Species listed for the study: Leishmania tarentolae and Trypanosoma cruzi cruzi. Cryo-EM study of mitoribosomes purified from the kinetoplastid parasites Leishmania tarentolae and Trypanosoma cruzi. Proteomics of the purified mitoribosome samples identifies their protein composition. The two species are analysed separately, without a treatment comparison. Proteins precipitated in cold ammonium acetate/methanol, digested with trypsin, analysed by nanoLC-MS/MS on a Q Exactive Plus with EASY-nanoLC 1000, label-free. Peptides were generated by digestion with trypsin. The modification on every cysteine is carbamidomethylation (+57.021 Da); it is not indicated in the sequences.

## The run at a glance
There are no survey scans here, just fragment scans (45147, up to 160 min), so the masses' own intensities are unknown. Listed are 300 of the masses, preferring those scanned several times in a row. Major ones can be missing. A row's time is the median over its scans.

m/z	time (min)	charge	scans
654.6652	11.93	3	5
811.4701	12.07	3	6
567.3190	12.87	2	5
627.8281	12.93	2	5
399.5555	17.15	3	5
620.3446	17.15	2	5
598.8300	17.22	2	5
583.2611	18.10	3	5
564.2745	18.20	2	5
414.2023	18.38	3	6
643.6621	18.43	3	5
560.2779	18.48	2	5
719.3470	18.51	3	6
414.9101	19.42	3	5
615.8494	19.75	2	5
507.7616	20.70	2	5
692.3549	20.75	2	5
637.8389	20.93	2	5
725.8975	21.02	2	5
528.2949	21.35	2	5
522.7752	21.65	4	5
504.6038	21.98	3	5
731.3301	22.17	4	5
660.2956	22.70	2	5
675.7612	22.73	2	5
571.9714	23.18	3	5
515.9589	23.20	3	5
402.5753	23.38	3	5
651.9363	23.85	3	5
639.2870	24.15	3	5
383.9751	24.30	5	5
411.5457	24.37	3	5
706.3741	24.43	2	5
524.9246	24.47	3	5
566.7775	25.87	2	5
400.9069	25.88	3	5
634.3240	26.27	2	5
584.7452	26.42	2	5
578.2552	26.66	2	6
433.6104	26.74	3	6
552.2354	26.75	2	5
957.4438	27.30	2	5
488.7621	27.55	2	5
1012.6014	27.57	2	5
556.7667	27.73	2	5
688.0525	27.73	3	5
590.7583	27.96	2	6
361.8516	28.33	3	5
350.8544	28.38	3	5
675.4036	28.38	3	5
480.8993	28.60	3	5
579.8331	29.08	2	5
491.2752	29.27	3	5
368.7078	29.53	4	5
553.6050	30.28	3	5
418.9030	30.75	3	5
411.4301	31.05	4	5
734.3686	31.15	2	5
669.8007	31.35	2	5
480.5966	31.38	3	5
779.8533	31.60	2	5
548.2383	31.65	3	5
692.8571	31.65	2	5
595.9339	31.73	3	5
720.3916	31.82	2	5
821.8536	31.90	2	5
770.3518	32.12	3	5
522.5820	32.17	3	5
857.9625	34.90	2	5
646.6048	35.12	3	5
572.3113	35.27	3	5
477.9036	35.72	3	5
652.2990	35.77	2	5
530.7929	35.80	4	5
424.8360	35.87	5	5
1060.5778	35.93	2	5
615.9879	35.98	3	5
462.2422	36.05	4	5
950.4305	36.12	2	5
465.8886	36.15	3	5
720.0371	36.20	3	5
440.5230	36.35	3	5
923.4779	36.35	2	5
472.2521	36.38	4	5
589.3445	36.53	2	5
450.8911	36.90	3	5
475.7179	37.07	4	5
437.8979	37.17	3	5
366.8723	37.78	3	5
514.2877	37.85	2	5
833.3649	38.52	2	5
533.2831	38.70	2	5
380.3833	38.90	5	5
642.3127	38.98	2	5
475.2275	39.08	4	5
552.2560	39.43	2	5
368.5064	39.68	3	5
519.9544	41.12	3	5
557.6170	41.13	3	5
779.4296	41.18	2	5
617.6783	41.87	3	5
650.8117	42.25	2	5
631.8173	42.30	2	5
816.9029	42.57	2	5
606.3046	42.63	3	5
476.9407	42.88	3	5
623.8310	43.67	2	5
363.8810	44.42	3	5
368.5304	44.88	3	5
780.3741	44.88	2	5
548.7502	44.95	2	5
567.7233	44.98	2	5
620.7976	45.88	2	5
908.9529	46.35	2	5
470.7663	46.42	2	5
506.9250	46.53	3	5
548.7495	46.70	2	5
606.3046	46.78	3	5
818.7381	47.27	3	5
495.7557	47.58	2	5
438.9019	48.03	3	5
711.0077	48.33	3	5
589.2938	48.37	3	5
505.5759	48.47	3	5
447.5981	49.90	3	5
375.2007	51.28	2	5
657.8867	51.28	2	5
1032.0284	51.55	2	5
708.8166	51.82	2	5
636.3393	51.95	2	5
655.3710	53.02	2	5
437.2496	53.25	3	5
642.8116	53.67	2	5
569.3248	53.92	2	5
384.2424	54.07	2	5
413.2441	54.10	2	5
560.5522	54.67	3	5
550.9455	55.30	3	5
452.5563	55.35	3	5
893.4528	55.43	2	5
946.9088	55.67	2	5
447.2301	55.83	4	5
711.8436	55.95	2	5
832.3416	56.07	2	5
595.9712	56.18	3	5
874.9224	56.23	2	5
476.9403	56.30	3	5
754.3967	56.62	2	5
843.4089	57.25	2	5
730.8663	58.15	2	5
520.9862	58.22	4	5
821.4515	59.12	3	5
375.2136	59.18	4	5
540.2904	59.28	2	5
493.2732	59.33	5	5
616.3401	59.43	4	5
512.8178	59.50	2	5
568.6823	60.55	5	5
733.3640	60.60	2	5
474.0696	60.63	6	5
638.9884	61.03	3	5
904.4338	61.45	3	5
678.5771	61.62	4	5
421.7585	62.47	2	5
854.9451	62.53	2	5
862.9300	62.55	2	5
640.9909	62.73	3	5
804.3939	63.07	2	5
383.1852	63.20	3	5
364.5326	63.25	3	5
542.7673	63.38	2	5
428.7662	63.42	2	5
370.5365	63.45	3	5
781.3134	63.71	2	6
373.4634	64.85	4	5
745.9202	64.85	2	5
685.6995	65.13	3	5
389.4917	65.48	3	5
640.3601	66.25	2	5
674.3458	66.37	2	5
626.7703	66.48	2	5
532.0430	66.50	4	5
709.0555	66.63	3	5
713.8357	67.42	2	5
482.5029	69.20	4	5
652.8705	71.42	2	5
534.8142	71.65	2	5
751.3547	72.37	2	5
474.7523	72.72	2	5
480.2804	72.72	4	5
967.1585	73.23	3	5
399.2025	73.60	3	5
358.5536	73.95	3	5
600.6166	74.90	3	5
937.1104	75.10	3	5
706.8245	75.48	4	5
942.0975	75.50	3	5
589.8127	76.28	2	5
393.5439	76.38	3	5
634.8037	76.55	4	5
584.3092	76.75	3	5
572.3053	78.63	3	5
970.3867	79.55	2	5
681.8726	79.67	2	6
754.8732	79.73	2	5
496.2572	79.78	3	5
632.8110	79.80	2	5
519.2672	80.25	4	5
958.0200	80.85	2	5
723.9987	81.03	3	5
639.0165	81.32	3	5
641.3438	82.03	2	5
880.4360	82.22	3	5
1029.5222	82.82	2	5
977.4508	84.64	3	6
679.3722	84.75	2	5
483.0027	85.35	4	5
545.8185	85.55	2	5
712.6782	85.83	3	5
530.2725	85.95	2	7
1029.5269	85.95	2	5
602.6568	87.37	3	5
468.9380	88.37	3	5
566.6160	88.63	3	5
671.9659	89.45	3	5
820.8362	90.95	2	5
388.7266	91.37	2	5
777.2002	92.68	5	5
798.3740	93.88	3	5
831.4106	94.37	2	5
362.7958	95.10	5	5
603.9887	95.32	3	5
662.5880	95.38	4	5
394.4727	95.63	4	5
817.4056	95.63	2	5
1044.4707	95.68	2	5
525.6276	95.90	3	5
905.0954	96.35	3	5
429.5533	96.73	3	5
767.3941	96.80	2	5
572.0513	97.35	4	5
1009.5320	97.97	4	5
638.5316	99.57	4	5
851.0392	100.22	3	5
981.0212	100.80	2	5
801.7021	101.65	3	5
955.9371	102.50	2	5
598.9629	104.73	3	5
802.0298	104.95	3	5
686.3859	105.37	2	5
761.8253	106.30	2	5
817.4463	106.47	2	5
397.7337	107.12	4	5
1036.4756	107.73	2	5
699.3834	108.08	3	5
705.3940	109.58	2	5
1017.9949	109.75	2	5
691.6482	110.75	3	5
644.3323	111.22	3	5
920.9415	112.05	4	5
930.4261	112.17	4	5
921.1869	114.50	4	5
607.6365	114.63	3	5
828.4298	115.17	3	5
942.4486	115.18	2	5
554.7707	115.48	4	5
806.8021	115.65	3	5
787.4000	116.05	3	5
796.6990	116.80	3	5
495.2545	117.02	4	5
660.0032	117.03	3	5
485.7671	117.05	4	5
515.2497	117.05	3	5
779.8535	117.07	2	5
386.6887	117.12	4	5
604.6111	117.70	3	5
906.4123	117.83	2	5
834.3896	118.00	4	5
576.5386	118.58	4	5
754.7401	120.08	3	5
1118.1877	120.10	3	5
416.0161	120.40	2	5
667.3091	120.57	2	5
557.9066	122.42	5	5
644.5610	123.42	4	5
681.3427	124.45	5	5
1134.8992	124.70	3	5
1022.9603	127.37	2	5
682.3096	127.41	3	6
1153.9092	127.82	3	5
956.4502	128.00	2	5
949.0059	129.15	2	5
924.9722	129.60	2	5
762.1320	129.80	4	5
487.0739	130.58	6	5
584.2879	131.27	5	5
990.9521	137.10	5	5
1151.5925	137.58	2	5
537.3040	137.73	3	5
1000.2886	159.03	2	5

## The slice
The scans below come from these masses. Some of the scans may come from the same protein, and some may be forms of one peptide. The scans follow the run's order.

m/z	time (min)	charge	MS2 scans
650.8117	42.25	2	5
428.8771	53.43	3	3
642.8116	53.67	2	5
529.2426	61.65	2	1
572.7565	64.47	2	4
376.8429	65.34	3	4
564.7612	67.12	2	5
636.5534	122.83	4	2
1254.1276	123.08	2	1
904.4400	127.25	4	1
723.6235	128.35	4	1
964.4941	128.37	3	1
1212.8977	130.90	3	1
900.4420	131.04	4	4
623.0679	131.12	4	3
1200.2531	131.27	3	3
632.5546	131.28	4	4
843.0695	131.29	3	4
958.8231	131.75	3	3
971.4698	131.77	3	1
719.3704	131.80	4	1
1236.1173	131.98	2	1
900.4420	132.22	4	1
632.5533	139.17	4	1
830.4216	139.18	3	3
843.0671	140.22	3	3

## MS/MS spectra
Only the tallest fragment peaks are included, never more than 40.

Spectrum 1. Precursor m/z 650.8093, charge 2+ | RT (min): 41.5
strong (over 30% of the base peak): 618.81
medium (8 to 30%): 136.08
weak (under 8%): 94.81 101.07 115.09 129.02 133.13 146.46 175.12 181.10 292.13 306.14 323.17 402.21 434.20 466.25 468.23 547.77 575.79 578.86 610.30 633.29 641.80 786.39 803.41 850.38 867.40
Proposed sequence: AAYQPEM[+15.9949]YRR [90%]
Fragment matches: {"imm. Q": 101.07, "a2": 115.09, "imm. Y": 136.08, "y1": 175.12, "b3": 306.14, "b4": 434.20, "precursor-CH4SO++": 618.81, "precursor-H2O++": 641.80, "y6-CH4SO": 803.41, "y6-NH3": 850.38, "y6": 867.40}

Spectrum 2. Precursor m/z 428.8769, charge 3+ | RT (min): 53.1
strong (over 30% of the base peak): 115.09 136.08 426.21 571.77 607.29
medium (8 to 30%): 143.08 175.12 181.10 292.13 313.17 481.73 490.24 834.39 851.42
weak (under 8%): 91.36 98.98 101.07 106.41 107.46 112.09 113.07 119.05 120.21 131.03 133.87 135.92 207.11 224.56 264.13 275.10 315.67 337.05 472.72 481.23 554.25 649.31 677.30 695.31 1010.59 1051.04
Proposed sequence: AAYQPEMYRR [99%]
Fragment matches: {"imm. Q": 101.07, "imm. R-NH3": 112.09, "a2": 115.09, "imm. Y": 136.08, "b2": 143.08, "y1": 175.12, "YQ-CO internal": 264.13, "YQ internal": 292.13, "y4++": 313.17, "y6++": 426.21, "y7-H2O++": 481.23, "y7-NH3++": 481.73, "y7++": 490.24, "y8++": 571.77, "y9++": 607.29, "y6-NH3": 834.39, "y6": 851.42}

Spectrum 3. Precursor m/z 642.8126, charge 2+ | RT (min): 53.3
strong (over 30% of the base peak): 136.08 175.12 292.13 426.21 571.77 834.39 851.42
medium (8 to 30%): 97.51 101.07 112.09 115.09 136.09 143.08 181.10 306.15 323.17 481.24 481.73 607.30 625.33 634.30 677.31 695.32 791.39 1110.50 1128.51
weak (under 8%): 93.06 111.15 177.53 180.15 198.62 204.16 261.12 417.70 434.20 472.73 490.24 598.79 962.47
Same neutral mass as scan 2, in a different charge state and at about the same time. The peaks in common include scan 2's b2, y1, y6, y6++, y7++, y8++ and y9++.
Proposed sequence: AAYQPEMYRR [99%]
Fragment matches: {"imm. Q": 101.07, "imm. R-NH3": 112.09, "a2": 115.09, "imm. Y": 136.08, "b2": 143.08, "y1": 175.12, "YQ internal": 292.13, "b3": 306.15, "y6-NH3++": 417.70, "y6++": 426.21, "b4": 434.20, "y7-H2O++": 481.24, "y7-NH3++": 481.73, "y7++": 490.24, "y8++": 571.77, "y9++": 607.30, "y4": 625.33, "precursor-NH3++": 634.30, "PEMYR internal": 677.31, "y6-NH3": 834.39, "y6": 851.42, "b9": 1110.50}

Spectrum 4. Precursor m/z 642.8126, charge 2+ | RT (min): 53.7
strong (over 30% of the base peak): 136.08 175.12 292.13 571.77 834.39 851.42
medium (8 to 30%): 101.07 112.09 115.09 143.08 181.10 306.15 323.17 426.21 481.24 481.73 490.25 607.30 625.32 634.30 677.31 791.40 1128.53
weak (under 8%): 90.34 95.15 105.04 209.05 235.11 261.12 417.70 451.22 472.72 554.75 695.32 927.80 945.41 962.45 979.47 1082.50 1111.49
Same precursor as scan 3 and at about the same time. Shared peaks include scan 3's b3, y1, y4, y6, y6++, y7++, y8++ and y9++.
Proposed sequence: AAYQPEMYRR [99%]
Fragment matches: {"imm. Q": 101.07, "imm. R-NH3": 112.09, "a2": 115.09, "imm. Y": 136.08, "b2": 143.08, "y1": 175.12, "AY internal": 235.11, "YQ internal": 292.13, "b3": 306.15, "y6-NH3++": 417.70, "y6++": 426.21, "MYR internal": 451.22, "y7-H2O++": 481.24, "y7-NH3++": 481.73, "y7++": 490.25, "y8++": 571.77, "y9++": 607.30, "y4": 625.32, "precursor-NH3++": 634.30, "PEMYR internal": 677.31, "y6-NH3": 834.39, "y6": 851.42, "y7-NH3": 962.45, "y7": 979.47}

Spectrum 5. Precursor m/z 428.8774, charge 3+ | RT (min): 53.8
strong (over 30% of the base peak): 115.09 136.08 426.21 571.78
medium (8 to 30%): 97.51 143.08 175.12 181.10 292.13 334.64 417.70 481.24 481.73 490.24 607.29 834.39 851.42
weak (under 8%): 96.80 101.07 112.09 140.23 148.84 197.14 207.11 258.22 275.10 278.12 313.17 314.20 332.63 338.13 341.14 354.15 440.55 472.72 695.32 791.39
Same neutral mass as scan 3, in a different charge state and at about the same time. The peaks in common include scan 3's b2, y1, y6, y6++, y7++, y8++ and y9++.
Proposed sequence: AAYQPEMYRR [99%]
Fragment matches: {"imm. Q": 101.07, "imm. R-NH3": 112.09, "a2": 115.09, "imm. Y": 136.08, "b2": 143.08, "y1": 175.12, "YQ internal": 292.13, "y4++": 313.17, "y2-NH3": 314.20, "y6-NH3++": 417.70, "y6++": 426.21, "y7-H2O++": 481.24, "y7-NH3++": 481.73, "y7++": 490.24, "y8++": 571.78, "y9++": 607.29, "y6-NH3": 834.39, "y6": 851.42}

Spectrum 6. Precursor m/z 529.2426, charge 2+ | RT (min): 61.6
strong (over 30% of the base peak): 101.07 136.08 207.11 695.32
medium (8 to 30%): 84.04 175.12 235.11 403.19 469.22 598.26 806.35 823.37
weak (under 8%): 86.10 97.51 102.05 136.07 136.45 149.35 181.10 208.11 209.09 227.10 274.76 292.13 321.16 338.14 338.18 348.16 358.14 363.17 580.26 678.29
Proposed sequence: AYQPEMYR [99%]
Fragment matches: {"imm. E-H2O": 84.04, "imm. Q": 101.07, "imm. E": 102.05, "imm. Y": 136.08, "y1": 175.12, "a2": 207.11, "PE-H2O internal": 209.09, "PE internal": 227.10, "b2": 235.11, "YQ internal": 292.13, "y2-NH3": 321.16, "y2": 338.18, "y5++": 348.16, "PEM internal": 358.14, "b3": 363.17, "y6-H2O++": 403.19, "y3": 469.22, "y4-H2O": 580.26, "y4": 598.26, "y5-NH3": 678.29, "y5": 695.32, "y6-NH3": 806.35, "y6": 823.37}

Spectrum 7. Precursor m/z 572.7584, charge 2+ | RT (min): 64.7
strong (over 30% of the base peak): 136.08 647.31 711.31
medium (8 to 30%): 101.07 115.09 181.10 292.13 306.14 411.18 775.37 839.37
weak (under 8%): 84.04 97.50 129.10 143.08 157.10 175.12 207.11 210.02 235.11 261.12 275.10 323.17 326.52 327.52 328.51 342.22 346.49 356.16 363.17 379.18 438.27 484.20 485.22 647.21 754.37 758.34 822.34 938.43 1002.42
Relative to scan 1, the neutral mass is about 156.10 Da lighter. Recurring here: scan 1's b3 and y1. Moved by the same mass: scan 1's y6 to 711.31 (y5 here).
Proposed sequence: AAYQPEM[+15.9949]YR [99%]
Fragment matches: {"imm. E-H2O": 84.04, "imm. Q": 101.07, "a2": 115.09, "imm. Y": 136.08, "b2": 143.08, "y1": 175.12, "AY-CO internal": 207.11, "AY internal": 235.11, "YQ internal": 292.13, "b3": 306.14, "y5++": 356.16, "AYQ internal": 363.17, "y6-H2O++": 411.18, "y3": 485.22, "y5-CH4SO": 647.31, "y5": 711.31, "y6-CH4SO": 775.37, "y6-NH3": 822.34, "y6": 839.37, "y7": 1002.42}

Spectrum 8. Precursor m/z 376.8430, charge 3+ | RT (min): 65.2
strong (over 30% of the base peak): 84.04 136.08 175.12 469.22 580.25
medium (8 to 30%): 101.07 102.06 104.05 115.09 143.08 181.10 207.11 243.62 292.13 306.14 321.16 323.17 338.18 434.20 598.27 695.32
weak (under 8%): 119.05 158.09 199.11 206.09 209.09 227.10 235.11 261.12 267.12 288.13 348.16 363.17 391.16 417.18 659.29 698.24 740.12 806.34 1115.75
Compared with scan 7, the neutral mass is about 16.00 Da lighter. The peaks in common include scan 7's b2, b3 and y1. Shifted by that mass, divided by the ion's charge: scan 7's y3 to 469.22, y5 to 695.32, y5++ to 348.16.
Proposed sequence: AAYQPEMYR [99%]
Fragment matches: {"imm. E-H2O": 84.04, "imm. Q": 101.07, "imm. E": 102.06, "imm. M": 104.05, "a2": 115.09, "imm. Y": 136.08, "b2": 143.08, "y1-NH3": 158.09, "y1": 175.12, "PE-CO internal": 199.11, "AY-CO internal": 207.11, "PE-H2O internal": 209.09, "PE internal": 227.10, "AY internal": 235.11, "b3-H2O": 288.13, "YQ internal": 292.13, "b3": 306.14, "y2-NH3": 321.16, "y2": 338.18, "y5++": 348.16, "b4-NH3": 417.18, "b4": 434.20, "y3": 469.22, "y4-H2O": 580.25, "y4": 598.27, "y5": 695.32, "y6-NH3": 806.34}

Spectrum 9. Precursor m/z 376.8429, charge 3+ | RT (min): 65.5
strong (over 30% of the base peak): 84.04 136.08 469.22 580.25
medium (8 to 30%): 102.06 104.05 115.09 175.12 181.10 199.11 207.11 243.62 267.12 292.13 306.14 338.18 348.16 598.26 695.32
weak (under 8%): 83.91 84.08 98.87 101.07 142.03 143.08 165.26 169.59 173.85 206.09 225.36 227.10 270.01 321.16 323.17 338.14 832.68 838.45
The same precursor as scan 8 and at about the same time. Recurring here: scan 8's b2, b3, y1, y2, y3, y4, y5 and y5++.
Proposed sequence: AAYQPEMYR [99%]
Fragment matches: {"imm. E-H2O": 84.04, "imm. Q": 101.07, "imm. E": 102.06, "imm. M": 104.05, "a2": 115.09, "imm. Y": 136.08, "b2": 143.08, "y1": 175.12, "PE-CO internal": 199.11, "PE internal": 227.10, "YQ internal": 292.13, "b3": 306.14, "y2-NH3": 321.16, "y2": 338.18, "y5++": 348.16, "y3": 469.22, "y4-H2O": 580.25, "y4": 598.26, "y5": 695.32}

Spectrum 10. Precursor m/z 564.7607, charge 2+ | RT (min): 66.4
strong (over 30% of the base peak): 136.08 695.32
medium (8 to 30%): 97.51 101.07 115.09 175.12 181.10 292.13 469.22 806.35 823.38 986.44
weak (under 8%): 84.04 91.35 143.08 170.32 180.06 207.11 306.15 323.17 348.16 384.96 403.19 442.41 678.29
Same neutral mass as scan 9, in a different charge state. Shared peaks include that scan's b2, b3, y1, y3, y5 and y5++.
Proposed sequence: AAYQPEMYR [99%]
Fragment matches: {"imm. E-H2O": 84.04, "imm. Q": 101.07, "a2": 115.09, "imm. Y": 136.08, "b2": 143.08, "y1": 175.12, "YQ internal": 292.13, "b3": 306.15, "y5++": 348.16, "y6-H2O++": 403.19, "y3": 469.22, "y5-NH3": 678.29, "y5": 695.32, "y6-NH3": 806.35, "y6": 823.38, "y7": 986.44}

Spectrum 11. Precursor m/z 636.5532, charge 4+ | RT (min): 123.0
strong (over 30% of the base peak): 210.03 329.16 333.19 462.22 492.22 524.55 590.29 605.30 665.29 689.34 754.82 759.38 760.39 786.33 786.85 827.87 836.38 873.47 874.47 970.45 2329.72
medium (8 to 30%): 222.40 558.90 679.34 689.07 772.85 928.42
Proposed sequence: RGDYIPGLQVDGM[+15.9949]DVLAVQEGTR, carrying a calcium ion in place of two protons (+37.947 Da) at an undetermined site [90%]
Fragment matches: {"b3": 329.16, "y3": 333.19, "y4": 462.22, "b4": 492.22, "y5": 590.29, "b5": 605.30, "y12++": 665.29, "y6": 689.34, "b7": 759.38, "y7": 760.39, "b14++": 786.33, "y15-NH3++": 827.87, "y15++": 836.38, "y8": 873.47, "y8 13C": 874.47}

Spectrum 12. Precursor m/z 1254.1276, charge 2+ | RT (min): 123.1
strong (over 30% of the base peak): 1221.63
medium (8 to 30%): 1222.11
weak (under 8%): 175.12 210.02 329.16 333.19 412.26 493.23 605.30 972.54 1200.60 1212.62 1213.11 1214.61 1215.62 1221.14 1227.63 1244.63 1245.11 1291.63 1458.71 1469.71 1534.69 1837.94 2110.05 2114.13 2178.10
Proposed sequence: RGDYIPGLQVDGM[+15.9949]DVLAVQEGTR picked at isotope +2 [90%]
Fragment matches: {"y1": 175.12, "b3": 329.16, "y3": 333.19, "b5": 605.30, "y9": 972.54, "b11": 1214.61, "b11 13C": 1215.62, "y12-CH4SO": 1227.63, "y12": 1291.63, "b14-CH4SO": 1469.71}

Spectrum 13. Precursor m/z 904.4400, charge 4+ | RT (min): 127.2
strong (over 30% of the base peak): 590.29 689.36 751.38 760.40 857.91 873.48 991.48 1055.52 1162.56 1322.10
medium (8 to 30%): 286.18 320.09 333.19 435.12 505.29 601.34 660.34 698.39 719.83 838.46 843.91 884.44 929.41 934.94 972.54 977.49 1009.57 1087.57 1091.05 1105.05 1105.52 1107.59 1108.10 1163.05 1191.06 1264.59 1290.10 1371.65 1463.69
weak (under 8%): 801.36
Relative to scan 11, the neutral mass is about 1071.55 Da heavier. The peaks in common include scan 11's y3, y5, y6, y7 and y8. Moved by the same mass, divided by the ion's charge: that scan's b14++ to 1322.10 (b23++ here).
Proposed sequence: AAYQPEMYRRGDYIPGLQVDGM[+15.9949]DVLAVQEGTR [99%]
Fragment matches: {"DGM[+15.9949] internal": 320.09, "y3": 333.19, "DGM[+15.9949]D internal": 435.12, "y5": 590.29, "y6": 689.36, "b12++": 719.83, "y7": 760.40, "b13++": 801.36, "b14++": 857.91, "y8": 873.48, "b16++": 934.94, "y9": 972.54, "b17++": 991.48, "b18++": 1055.52, "y10": 1087.57, "b19++": 1105.05, "b20++": 1162.56, "b21++": 1191.06, "b22++": 1264.59, "b23++": 1322.10, "b24++": 1371.65, "b26++": 1463.69}

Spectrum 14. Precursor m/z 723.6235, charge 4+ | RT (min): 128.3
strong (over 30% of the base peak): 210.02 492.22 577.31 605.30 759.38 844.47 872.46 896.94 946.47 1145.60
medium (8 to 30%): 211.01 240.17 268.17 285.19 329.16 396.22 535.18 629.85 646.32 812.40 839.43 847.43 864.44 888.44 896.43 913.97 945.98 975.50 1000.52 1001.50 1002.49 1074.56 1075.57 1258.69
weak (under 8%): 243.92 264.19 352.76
Proposed sequence: RGDYIPGLQVDGM[+15.9949]DVLAVQEGTRWAK picked at isotope +1 [90%]
Fragment matches: {"IPG internal": 268.17, "b3": 329.16, "PGLQ internal": 396.22, "b4": 492.22, "a5": 577.31, "b5": 605.30, "y11++": 629.85, "b7": 759.38, "y7": 847.43, "y16-CH4SO++": 864.44, "b8": 872.46, "y16++": 896.43, "y16++ 13C": 896.94, "y17-CH4SO++": 913.97, "y17++": 945.98, "y8": 975.50, "b9": 1000.52, "y9": 1074.56, "y9 13C": 1075.57, "y10": 1145.60, "y11": 1258.69}

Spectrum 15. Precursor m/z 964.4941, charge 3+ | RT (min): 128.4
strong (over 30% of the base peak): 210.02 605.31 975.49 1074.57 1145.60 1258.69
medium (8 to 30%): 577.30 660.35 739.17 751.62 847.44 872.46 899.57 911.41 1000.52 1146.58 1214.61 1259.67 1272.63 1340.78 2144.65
Proposed sequence: RGDYIPGLQVDGM[+15.9949]DVLAVQEGTRWAK picked at isotope +1 [90%]
Fragment matches: {"b5": 605.31, "y7": 847.44, "b8": 872.46, "y8": 975.49, "b9": 1000.52, "y9": 1074.57, "y10": 1145.60, "b11": 1214.61, "y11": 1258.69, "y23-H2O++": 1272.63}

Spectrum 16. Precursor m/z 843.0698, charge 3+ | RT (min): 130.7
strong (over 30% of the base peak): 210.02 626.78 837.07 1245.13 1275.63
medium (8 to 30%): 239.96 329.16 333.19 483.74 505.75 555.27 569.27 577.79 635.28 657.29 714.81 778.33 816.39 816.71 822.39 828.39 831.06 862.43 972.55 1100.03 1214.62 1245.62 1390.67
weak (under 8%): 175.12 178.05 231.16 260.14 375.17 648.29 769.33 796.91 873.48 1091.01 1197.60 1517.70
Proposed sequence: RGDYIPGLQVDGMDVLAVQEGTR plus a calcium ion in place of two protons (+37.947 Da), site not determined [40%]
Fragment matches: {"y1": 175.12, "b3": 329.16, "y3": 333.19, "b11++": 626.78, "y13++": 714.81, "b14-H2O++": 769.33, "b14++": 778.33, "precursor-H2O+++": 837.07, "y8": 873.48, "y9": 972.55, "y20-H2O++": 1091.01, "y20++": 1100.03, "y12": 1275.63}

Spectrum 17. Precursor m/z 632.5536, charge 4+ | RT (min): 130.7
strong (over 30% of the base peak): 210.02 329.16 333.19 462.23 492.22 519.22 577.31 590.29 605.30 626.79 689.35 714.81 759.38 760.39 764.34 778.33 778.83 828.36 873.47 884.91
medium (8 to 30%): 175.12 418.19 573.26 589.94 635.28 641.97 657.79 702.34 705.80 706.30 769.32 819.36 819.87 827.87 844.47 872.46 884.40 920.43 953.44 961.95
Against scan 11, this peptide measures about 16.00 Da lighter. Shared peaks include scan 11's b5, b7, y3, y4, y5, y6, y7 and y8. Shifted by that mass, divided by the ion's charge: scan 11's b14++ to 778.33, y15++ to 828.36.
Proposed sequence: RGDYIPGLQVDGMDVLAVQEGTR with a calcium ion in place of two protons (+37.947 Da) (unlocalised) [90%]
Fragment matches: {"y1": 175.12, "b3": 329.16, "y3": 333.19, "y4": 462.23, "b4": 492.22, "y5-NH3": 573.26, "a5": 577.31, "y5": 590.29, "b5": 605.30, "y6": 689.35, "y13-H2O++": 705.80, "y13-NH3++": 706.30, "y13++": 714.81, "b7": 759.38, "y7": 760.39, "y14++": 764.34, "b14-H2O++": 769.32, "b14++": 778.33, "b14++ 13C": 778.83, "y15-NH3++": 819.87, "b15++": 827.87, "y15++": 828.36, "a8": 844.47, "b8": 872.46, "y8": 873.47, "b16++": 884.40, "y16++": 884.91, "y18-NH3++": 953.44, "y18++": 961.95}

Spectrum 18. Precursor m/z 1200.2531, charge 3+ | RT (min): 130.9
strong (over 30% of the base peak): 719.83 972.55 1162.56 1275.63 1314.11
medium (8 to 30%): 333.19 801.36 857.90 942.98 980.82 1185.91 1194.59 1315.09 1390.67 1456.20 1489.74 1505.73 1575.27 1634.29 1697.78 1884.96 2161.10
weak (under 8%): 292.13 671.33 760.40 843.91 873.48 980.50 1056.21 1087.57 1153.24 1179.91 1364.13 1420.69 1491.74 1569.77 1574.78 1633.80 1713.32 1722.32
Relative to scan 13, this peptide measures about 15.99 Da lighter. The peaks in common include scan 13's b13++, b14++, b20++, y3, y7, y8, y9 and y10. Shifted by that mass, divided by the ion's charge: scan 13's b23++ to 1314.11.
Proposed sequence: AAYQPEMYRRGDYIPGLQVDGMDVLAVQEGTR [90%]
Fragment matches: {"YQ internal": 292.13, "y3": 333.19, "b12++": 719.83, "y7": 760.40, "b13++": 801.36, "b14++": 857.90, "y8": 873.48, "y18++": 942.98, "y9": 972.55, "y10": 1087.57, "b20++": 1162.56, "precursor-NH3+++": 1194.59, "y12": 1275.63, "b23++": 1314.11, "y13": 1390.67, "y14": 1489.74, "y28-NH3++": 1574.78, "y28-NH3++ 13C": 1575.27, "b29++": 1633.80, "b29++ 13C": 1634.29, "b14-NH3": 1697.78, "y18": 1884.96, "y20": 2161.10}

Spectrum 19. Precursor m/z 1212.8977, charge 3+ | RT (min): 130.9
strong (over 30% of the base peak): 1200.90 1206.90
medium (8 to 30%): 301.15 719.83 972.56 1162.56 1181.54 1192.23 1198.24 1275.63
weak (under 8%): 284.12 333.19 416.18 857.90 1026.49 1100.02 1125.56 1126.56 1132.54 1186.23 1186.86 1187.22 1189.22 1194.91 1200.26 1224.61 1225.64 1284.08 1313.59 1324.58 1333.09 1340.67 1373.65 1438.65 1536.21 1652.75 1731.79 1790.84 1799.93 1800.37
Proposed sequence: AAYQPEMYRRGDYIPGLQVDGMDVLAVQEGTR with a calcium ion in place of two protons (+37.947 Da); the site is not settled [40%]
Fragment matches: {"y3": 333.19, "QEGT internal": 416.18, "b12++": 719.83, "b14++": 857.90, "y9": 972.56, "y20++": 1100.02, "b20++": 1162.56, "y31+++": 1189.22, "precursor-H2O+++": 1206.90, "y12": 1313.59, "b23-NH3++": 1324.58, "b23++": 1333.09, "b12": 1438.65, "b29++": 1652.75, "b31++": 1731.79}

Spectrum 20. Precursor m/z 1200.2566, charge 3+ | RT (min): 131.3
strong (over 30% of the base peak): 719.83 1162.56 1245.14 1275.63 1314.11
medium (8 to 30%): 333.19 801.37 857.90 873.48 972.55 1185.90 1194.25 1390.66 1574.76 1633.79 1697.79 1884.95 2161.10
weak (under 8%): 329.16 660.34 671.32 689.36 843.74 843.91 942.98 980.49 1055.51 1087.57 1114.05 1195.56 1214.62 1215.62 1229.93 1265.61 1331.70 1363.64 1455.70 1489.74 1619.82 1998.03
Same precursor as scan 18 and at about the same time. Shared peaks include that scan's y9, y10, y12, y13, y14, y18, y18++ and y20.
Proposed sequence: AAYQPEMYRRGDYIPGLQVDGMDVLAVQEGTR [90%]
Fragment matches: {"RGD internal": 329.16, "y3": 333.19, "y6": 689.36, "b12++": 719.83, "b13++": 801.37, "b14++": 857.90, "y8": 873.48, "y18++": 942.98, "y9": 972.55, "b18++": 1055.51, "y10": 1087.57, "b20++": 1162.56, "precursor-H2O+++": 1194.25, "y23++": 1245.14, "y12": 1275.63, "b23++": 1314.11, "b24++": 1363.64, "y13": 1390.66, "b26++": 1455.70, "y14": 1489.74, "y28-NH3++": 1574.76, "b29++": 1633.79, "b14-NH3": 1697.79, "y18": 1884.95, "y19": 1998.03, "y20": 2161.10}

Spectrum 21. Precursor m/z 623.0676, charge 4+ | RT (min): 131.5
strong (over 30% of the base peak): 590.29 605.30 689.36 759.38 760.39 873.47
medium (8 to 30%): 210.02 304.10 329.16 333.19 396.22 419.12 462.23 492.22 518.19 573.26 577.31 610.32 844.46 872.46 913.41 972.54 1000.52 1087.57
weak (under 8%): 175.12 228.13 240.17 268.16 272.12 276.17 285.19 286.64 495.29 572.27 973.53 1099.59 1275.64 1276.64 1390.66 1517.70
Against scan 17, the neutral mass is about 37.94 Da lighter. The peaks in common include scan 17's b8, y1, y3, y4, y5, y6, y7 and y8.
Proposed sequence: RGDYIPGLQVDGMDVLAVQEGTR [99%]
Fragment matches: {"y1": 175.12, "QV internal": 228.13, "IPG internal": 268.16, "VDG internal": 272.12, "y2": 276.17, "y5-H2O++": 286.64, "DGM internal": 304.10, "b3": 329.16, "y3": 333.19, "PGLQ internal": 396.22, "DGMD internal": 419.12, "y4": 462.23, "b4": 492.22, "PGLQV internal": 495.29, "y5-H2O": 572.27, "y5-NH3": 573.26, "a5": 577.31, "y5": 590.29, "b5": 605.30, "PGLQVD internal": 610.32, "y6": 689.36, "b7": 759.38, "y7": 760.39, "a8": 844.46, "b8": 872.46, "y8": 873.47, "y9": 972.54, "b9": 1000.52, "y10": 1087.57, "b10": 1099.59, "y12": 1275.64, "y12 13C": 1276.64, "y13": 1390.66, "b14": 1517.70}

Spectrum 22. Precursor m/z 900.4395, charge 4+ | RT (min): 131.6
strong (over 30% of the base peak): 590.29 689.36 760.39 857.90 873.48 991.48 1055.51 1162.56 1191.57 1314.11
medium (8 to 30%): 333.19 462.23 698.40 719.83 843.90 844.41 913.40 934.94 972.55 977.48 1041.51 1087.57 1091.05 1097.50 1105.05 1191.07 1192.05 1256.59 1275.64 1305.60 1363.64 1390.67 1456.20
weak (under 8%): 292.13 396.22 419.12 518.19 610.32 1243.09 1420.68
The same neutral mass as scan 18, in a different charge state. Shared peaks include that scan's b23++, y3, y7, y8, y9, y10, y12 and y13.
Proposed sequence: AAYQPEMYRRGDYIPGLQVDGMDVLAVQEGTR [99%]
Fragment matches: {"YQ internal": 292.13, "y3": 333.19, "PGLQ internal": 396.22, "DGMD internal": 419.12, "y4": 462.23, "y5": 590.29, "PGLQVD internal": 610.32, "y6": 689.36, "b12++": 719.83, "y7": 760.39, "b14++": 857.90, "y8": 873.48, "b16++": 934.94, "y9": 972.55, "b17++": 991.48, "b18++": 1055.51, "y10": 1087.57, "b19++": 1105.05, "b20++": 1162.56, "b21++": 1191.07, "b21++ 13C": 1191.57, "b22++": 1256.59, "y12": 1275.64, "b23++": 1314.11, "b24++": 1363.64, "y13": 1390.67}

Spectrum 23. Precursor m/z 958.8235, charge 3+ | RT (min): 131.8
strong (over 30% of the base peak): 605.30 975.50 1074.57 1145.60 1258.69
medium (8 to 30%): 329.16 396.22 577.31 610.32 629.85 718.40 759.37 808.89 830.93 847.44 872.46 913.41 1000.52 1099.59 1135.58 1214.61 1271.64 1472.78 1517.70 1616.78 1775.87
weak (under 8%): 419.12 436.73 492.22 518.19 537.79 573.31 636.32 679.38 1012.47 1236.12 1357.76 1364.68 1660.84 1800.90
Relative to scan 21, the neutral mass is about 385.21 Da heavier. Recurring here: scan 21's b3, b4, b5, b8, b9, b10 and b14. Moved by the same mass: scan 21's y3 to 718.40 (y6 here), y4 to 847.44 (y7 here), y5 to 975.50 (y8 here), y6 to 1074.57 (y9 here), y7 to 1145.60 (y10 here).
Proposed sequence: RGDYIPGLQVDGMDVLAVQEGTRWAK [99%]
Fragment matches: {"b3": 329.16, "PGLQ internal": 396.22, "DGMD internal": 419.12, "b8++": 436.73, "b4": 492.22, "y9++": 537.79, "y10++": 573.31, "a5": 577.31, "b5": 605.30, "PGLQVD internal": 610.32, "y11++": 629.85, "b12++": 636.32, "y12++": 679.38, "y6": 718.40, "b15++": 808.89, "y15++": 830.93, "y7": 847.44, "b8": 872.46, "y8": 975.50, "b9": 1000.52, "y9": 1074.57, "b10": 1099.59, "y21++": 1135.58, "y10": 1145.60, "b11": 1214.61, "b23++": 1236.12, "y11": 1258.69, "b12": 1271.64, "y12": 1357.76, "b25++": 1364.68, "y13": 1472.78, "b14": 1517.70, "b15": 1616.78, "y15": 1660.84, "y16": 1775.87, "b17": 1800.90}

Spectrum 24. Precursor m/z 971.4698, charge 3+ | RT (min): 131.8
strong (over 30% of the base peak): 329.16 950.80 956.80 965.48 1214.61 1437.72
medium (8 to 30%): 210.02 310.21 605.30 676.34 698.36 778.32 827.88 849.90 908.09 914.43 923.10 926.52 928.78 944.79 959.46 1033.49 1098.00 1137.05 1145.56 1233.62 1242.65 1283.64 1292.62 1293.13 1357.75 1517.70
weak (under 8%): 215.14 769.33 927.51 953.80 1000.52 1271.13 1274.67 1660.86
Proposed sequence: RGDYIPGLQVDGMDVLAVQEGTRWAK with a calcium ion in place of two protons (+37.947 Da); the site is not settled [40%]
Fragment matches: {"b3": 329.16, "b5": 605.30, "b14-H2O++": 769.33, "b14++": 778.32, "y15++": 849.90, "precursor-H2O+++": 965.48, "b9": 1000.52, "b19++": 1033.49, "b20++": 1098.00, "y21-H2O++": 1145.56, "b11": 1214.61, "y23++": 1292.62, "y12": 1357.75}

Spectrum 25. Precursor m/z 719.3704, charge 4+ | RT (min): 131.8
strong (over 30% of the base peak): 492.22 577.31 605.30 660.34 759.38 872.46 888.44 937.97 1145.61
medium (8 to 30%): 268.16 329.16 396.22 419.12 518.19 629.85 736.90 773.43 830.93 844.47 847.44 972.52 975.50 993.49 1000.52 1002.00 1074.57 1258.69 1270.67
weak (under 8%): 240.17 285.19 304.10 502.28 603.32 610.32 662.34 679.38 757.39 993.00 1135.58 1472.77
Same neutral mass as scan 23, in a different charge state and at about the same time. Shared peaks include scan 23's y9, y10, y11, y11++, y12++, y13, y15++ and y21++.
Proposed sequence: RGDYIPGLQVDGMDVLAVQEGTRWAK [99%]
Fragment matches: {"IPG internal": 268.16, "DGM internal": 304.10, "b3": 329.16, "PGLQ internal": 396.22, "DGMD internal": 419.12, "b4": 492.22, "a5": 577.31, "b5": 605.30, "PGLQVD internal": 610.32, "y11++": 629.85, "y12++": 679.38, "y13++": 736.90, "y21+++": 757.39, "b7": 759.38, "y15++": 830.93, "a8": 844.47, "y7": 847.44, "b8": 872.46, "y16++": 888.44, "y17++": 937.97, "a9": 972.52, "y8": 975.50, "y18-H2O++": 993.00, "y18-NH3++": 993.49, "b9": 1000.52, "y18++": 1002.00, "y9": 1074.57, "y21++": 1135.58, "y10": 1145.61, "y11": 1258.69, "y13": 1472.77}
Further peaks fit a co-eluting peptide: KTAQELNVSLEGIIGTGGGVGR, 3+, precursor 719.39. Ions: y7 603.32, y8 660.34, y9 773.43, b12 1270.67

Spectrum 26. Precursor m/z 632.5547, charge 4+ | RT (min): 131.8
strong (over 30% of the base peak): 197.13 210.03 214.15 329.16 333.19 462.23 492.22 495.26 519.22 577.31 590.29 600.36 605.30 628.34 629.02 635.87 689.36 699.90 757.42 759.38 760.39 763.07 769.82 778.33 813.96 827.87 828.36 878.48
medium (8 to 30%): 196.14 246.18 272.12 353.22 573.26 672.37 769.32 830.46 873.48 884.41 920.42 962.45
The same precursor as scan 17. Shared peaks include that scan's b16++, y3, y4, y5, y6, y7, y8 and y15++.
Proposed sequence: RGDYIPGLQVDGMDVLAVQEGTR with a calcium ion in place of two protons (+37.947 Da); the site is not settled [90%]
Fragment matches: {"VDG internal": 272.12, "b3": 329.16, "y3": 333.19, "y4": 462.23, "b4": 492.22, "y5-NH3": 573.26, "a5": 577.31, "y5": 590.29, "b5": 605.30, "y6": 689.36, "b7": 759.38, "y7": 760.39, "b14-H2O++": 769.32, "b14-NH3++": 769.82, "b14++": 778.33, "b15++": 827.87, "y15++": 828.36, "y8": 873.48, "b16++": 884.41}

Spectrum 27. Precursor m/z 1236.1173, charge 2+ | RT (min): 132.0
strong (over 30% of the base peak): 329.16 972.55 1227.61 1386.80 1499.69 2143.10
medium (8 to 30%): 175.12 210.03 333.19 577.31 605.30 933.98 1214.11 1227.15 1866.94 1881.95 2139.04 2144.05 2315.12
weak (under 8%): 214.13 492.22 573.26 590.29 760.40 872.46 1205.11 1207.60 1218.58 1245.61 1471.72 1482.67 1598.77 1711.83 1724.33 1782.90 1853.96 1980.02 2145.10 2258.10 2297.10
Proposed sequence: RGDYIPGLQVDGMD[-18.0106]VLAVQEGTR [45%]; RGDYIPGLQVD[-18.0106]GMDVLAVQEGTR [40%]
Fragment matches under the best match: {"y1": 175.12, "b2": 214.13, "b3": 329.16, "y3": 333.19, "b4": 492.22, "y5-NH3": 573.26, "a5": 577.31, "y5": 590.29, "b5": 605.30, "y7": 760.40, "b8": 872.46, "y18++": 933.98, "y9": 972.55, "precursor-NH3++": 1227.61, "y14": 1471.72, "b14-NH3": 1482.67, "b14": 1499.69, "b15": 1598.77, "b16": 1711.83, "b17": 1782.90, "a18": 1853.96, "y18": 1866.94, "b18": 1881.95, "y19": 1980.02, "b20": 2139.04, "y20": 2143.10, "y21": 2258.10, "b22": 2297.10, "y22": 2315.12}

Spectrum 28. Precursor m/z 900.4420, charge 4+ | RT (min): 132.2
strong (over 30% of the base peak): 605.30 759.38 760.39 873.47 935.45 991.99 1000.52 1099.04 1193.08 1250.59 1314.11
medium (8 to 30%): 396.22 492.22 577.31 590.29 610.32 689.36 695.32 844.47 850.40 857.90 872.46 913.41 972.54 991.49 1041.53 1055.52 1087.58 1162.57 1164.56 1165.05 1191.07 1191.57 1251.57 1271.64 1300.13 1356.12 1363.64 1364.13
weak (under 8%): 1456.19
Same neutral mass as scan 18, in a different charge state. Shared peaks include scan 18's b14++, b20++, b23++, y7, y8, y9 and y10.
Proposed sequence: AAYQPEMYRRGDYIPGLQVDGMDVLAVQEGTR [90%]
Fragment matches: {"PGLQ internal": 396.22, "RGDY internal": 492.22, "y5": 590.29, "PGLQVD internal": 610.32, "y6": 689.36, "y7": 760.39, "b14++": 857.90, "y8": 873.47, "y9": 972.54, "b17++": 991.49, "b18++": 1055.52, "y10": 1087.58, "b20++": 1162.57, "b21++": 1191.07, "b21++ 13C": 1191.57, "b23++": 1314.11, "b24++": 1363.64, "b24++ 13C": 1364.13}

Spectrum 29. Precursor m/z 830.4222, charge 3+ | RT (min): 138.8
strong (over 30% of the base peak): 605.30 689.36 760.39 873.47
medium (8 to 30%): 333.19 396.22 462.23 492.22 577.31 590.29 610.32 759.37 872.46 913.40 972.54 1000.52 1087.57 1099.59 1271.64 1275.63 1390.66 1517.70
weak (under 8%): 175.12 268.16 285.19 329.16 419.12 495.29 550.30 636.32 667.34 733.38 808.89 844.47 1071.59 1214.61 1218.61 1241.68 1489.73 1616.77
The same neutral mass as scan 21, in a different charge state, but 7 min later. Shared peaks include scan 21's y5, y6, y7, y8, y9, y10, y12 and y13.
Proposed sequence: RGDYIPGLQVDGMDVLAVQEGTR [99%]
Fragment matches: {"y1": 175.12, "IPG internal": 268.16, "b3": 329.16, "y3": 333.19, "PGLQ internal": 396.22, "DGMD internal": 419.12, "y4": 462.23, "b4": 492.22, "PGLQV internal": 495.29, "b10++": 550.30, "a5": 577.31, "y5": 590.29, "b5": 605.30, "PGLQVD internal": 610.32, "b12++": 636.32, "y6": 689.36, "b7": 759.37, "y7": 760.39, "b15++": 808.89, "a8": 844.47, "b8": 872.46, "y8": 873.47, "y9": 972.54, "b9": 1000.52, "a10": 1071.59, "y10": 1087.57, "b10": 1099.59, "b11": 1214.61, "y11": 1218.61, "b12": 1271.64, "y12": 1275.63, "y13": 1390.66, "y14": 1489.73, "b14": 1517.70, "b15": 1616.77}

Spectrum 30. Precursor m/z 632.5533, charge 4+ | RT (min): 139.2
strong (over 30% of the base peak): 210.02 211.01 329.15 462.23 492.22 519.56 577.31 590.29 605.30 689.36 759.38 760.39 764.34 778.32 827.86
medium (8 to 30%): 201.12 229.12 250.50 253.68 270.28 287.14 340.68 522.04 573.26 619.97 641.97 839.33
Same precursor as scan 17, but 8 min later. A modification may sit on another residue here, which would move the fragments between the two sites. Recurring here: that scan's b7, b14++, b15++, y4, y5, y6, y7 and y14++.
Proposed sequence: RGDYIPGLQVDGMDVLAVQEGTR, carrying a calcium ion in place of two protons (+37.947 Da) at an undetermined site [90%]
Fragment matches: {"b3": 329.15, "y4": 462.23, "b4": 492.22, "y5-NH3": 573.26, "a5": 577.31, "y5": 590.29, "b5": 605.30, "y6": 689.36, "b7": 759.38, "y7": 760.39, "y14++": 764.34, "b14++": 778.32, "b15++": 827.86}

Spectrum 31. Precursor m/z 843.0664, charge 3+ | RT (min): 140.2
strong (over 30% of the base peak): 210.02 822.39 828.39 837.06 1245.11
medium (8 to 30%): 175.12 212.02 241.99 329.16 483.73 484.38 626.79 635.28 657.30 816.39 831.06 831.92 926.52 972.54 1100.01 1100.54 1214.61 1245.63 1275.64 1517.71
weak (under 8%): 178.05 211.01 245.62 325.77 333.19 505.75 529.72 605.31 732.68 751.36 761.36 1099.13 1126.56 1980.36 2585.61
Proposed sequence: RGDYIPGLQVDGMDVLAVQEGTR with a calcium ion in place of two protons (+37.947 Da); the site is not settled [35%]
Fragment matches: {"y1": 175.12, "b3": 329.16, "y3": 333.19, "y9++": 505.75, "b5": 605.31, "y12++": 657.30, "precursor-H2O+++": 837.06, "y20++": 1100.01, "b11": 1214.61, "b14": 1517.71}

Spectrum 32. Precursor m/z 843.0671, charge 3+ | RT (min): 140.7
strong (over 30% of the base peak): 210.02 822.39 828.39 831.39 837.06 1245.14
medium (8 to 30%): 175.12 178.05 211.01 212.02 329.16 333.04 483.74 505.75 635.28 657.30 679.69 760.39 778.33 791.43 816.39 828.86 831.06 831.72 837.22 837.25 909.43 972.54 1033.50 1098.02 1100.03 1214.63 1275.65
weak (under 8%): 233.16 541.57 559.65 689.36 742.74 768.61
Proposed sequence: RGDYIPGLQVDGMDVLAVQEGTR + a calcium ion in place of two protons (+37.947 Da) (site open) [40%]
Fragment matches: {"y1": 175.12, "b3": 329.16, "y12++": 657.30, "y6": 689.36, "y7": 760.39, "b14++": 778.33, "precursor-H2O+++": 837.06, "y9": 972.54, "b19++": 1033.50, "b20++": 1098.02, "y20++": 1100.03, "b11": 1214.63}

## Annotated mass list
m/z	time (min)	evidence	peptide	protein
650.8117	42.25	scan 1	AAYQPEM[+15.9949]YRR	Pyruvate dehydrogenase E1 component subunit alpha (O96865)
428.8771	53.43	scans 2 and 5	AAYQPEMYRR	Pyruvate dehydrogenase E1 component subunit alpha (O96865)
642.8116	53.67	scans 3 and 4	AAYQPEMYRR	Pyruvate dehydrogenase E1 component subunit alpha (O96865)
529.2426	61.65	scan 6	AYQPEMYR	Pyruvate dehydrogenase E1 component subunit alpha (O96865)
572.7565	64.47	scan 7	AAYQPEM[+15.9949]YR	Pyruvate dehydrogenase E1 component subunit alpha (O96865)
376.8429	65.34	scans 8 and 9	AAYQPEMYR	Pyruvate dehydrogenase E1 component subunit alpha (O96865)
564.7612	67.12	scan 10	AAYQPEMYR	Pyruvate dehydrogenase E1 component subunit alpha (O96865)
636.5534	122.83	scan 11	RGDYIPGLQVDGM[+15.9949]DVLAVQEGTR and a calcium ion in place of two protons (+37.947 Da), position not fixed by the fragments	Pyruvate dehydrogenase E1 component subunit alpha (O96865)
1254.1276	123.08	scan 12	RGDYIPGLQVDGM[+15.9949]DVLAVQEGTR picked at isotope +2	Pyruvate dehydrogenase E1 component subunit alpha (O96865)
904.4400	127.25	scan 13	AAYQPEMYRRGDYIPGLQVDGM[+15.9949]DVLAVQEGTR	Pyruvate dehydrogenase E1 component subunit alpha (O96865)
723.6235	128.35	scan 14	RGDYIPGLQVDGM[+15.9949]DVLAVQEGTRWAK picked at isotope +1	Pyruvate dehydrogenase E1 component subunit alpha (O96865)
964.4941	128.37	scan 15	RGDYIPGLQVDGM[+15.9949]DVLAVQEGTRWAK picked at isotope +1	Pyruvate dehydrogenase E1 component subunit alpha (O96865)
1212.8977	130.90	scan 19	AAYQPEMYRRGDYIPGLQVDGMDVLAVQEGTR and a calcium ion in place of two protons (+37.947 Da), position not fixed by the fragments (only a guess)	Pyruvate dehydrogenase E1 component subunit alpha (O96865), if the peptide is right
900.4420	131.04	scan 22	AAYQPEMYRRGDYIPGLQVDGMDVLAVQEGTR	Pyruvate dehydrogenase E1 component subunit alpha (O96865)
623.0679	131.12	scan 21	RGDYIPGLQVDGMDVLAVQEGTR	Pyruvate dehydrogenase E1 component subunit alpha (O96865)
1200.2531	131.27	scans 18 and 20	AAYQPEMYRRGDYIPGLQVDGMDVLAVQEGTR	Pyruvate dehydrogenase E1 component subunit alpha (O96865)
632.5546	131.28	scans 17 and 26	RGDYIPGLQVDGMDVLAVQEGTR plus a calcium ion in place of two protons (+37.947 Da), site not determined	Pyruvate dehydrogenase E1 component subunit alpha (O96865)
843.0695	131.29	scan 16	RGDYIPGLQVDGMDVLAVQEGTR + a calcium ion in place of two protons (+37.947 Da) (site open) (only a guess)	Pyruvate dehydrogenase E1 component subunit alpha (O96865), if the peptide is right
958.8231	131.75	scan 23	RGDYIPGLQVDGMDVLAVQEGTRWAK	Pyruvate dehydrogenase E1 component subunit alpha (O96865)
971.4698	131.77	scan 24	RGDYIPGLQVDGMDVLAVQEGTRWAK + a calcium ion in place of two protons (+37.947 Da) (site open) (only a guess)	Pyruvate dehydrogenase E1 component subunit alpha (O96865), if the peptide is right
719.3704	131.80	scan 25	RGDYIPGLQVDGMDVLAVQEGTRWAK	Pyruvate dehydrogenase E1 component subunit alpha (O96865)
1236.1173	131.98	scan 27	RGDYIPGLQVDGMD[-18.0106]VLAVQEGTR (site uncertain)	Pyruvate dehydrogenase E1 component subunit alpha (O96865)
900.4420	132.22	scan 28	AAYQPEMYRRGDYIPGLQVDGMDVLAVQEGTR	Pyruvate dehydrogenase E1 component subunit alpha (O96865)
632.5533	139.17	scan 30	RGDYIPGLQVDGMDVLAVQEGTR plus a calcium ion in place of two protons (+37.947 Da), site not determined	Pyruvate dehydrogenase E1 component subunit alpha (O96865)
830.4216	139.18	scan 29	RGDYIPGLQVDGMDVLAVQEGTR	Pyruvate dehydrogenase E1 component subunit alpha (O96865)
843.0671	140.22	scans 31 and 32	RGDYIPGLQVDGMDVLAVQEGTR with a calcium ion in place of two protons (+37.947 Da) (unlocalised) (only a guess)	Pyruvate dehydrogenase E1 component subunit alpha (O96865), if the peptide is right

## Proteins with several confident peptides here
- Scans 1, 2, 3, 4, 5, 6, 7, 8, 9, 10, 11, 12, 13, 14, 15, 17, 18, 20, 21, 22, 23, 25, 26, 27, 28, 29 and 30: 6 peptides of Pyruvate dehydrogenase E1 component subunit alpha (C3747_2g671, O96865, Trypanosoma cruzi). These scans cover residues 227-261 of its 378 residues. Scans 16, 19, 24, 31 and 32 may belong here too.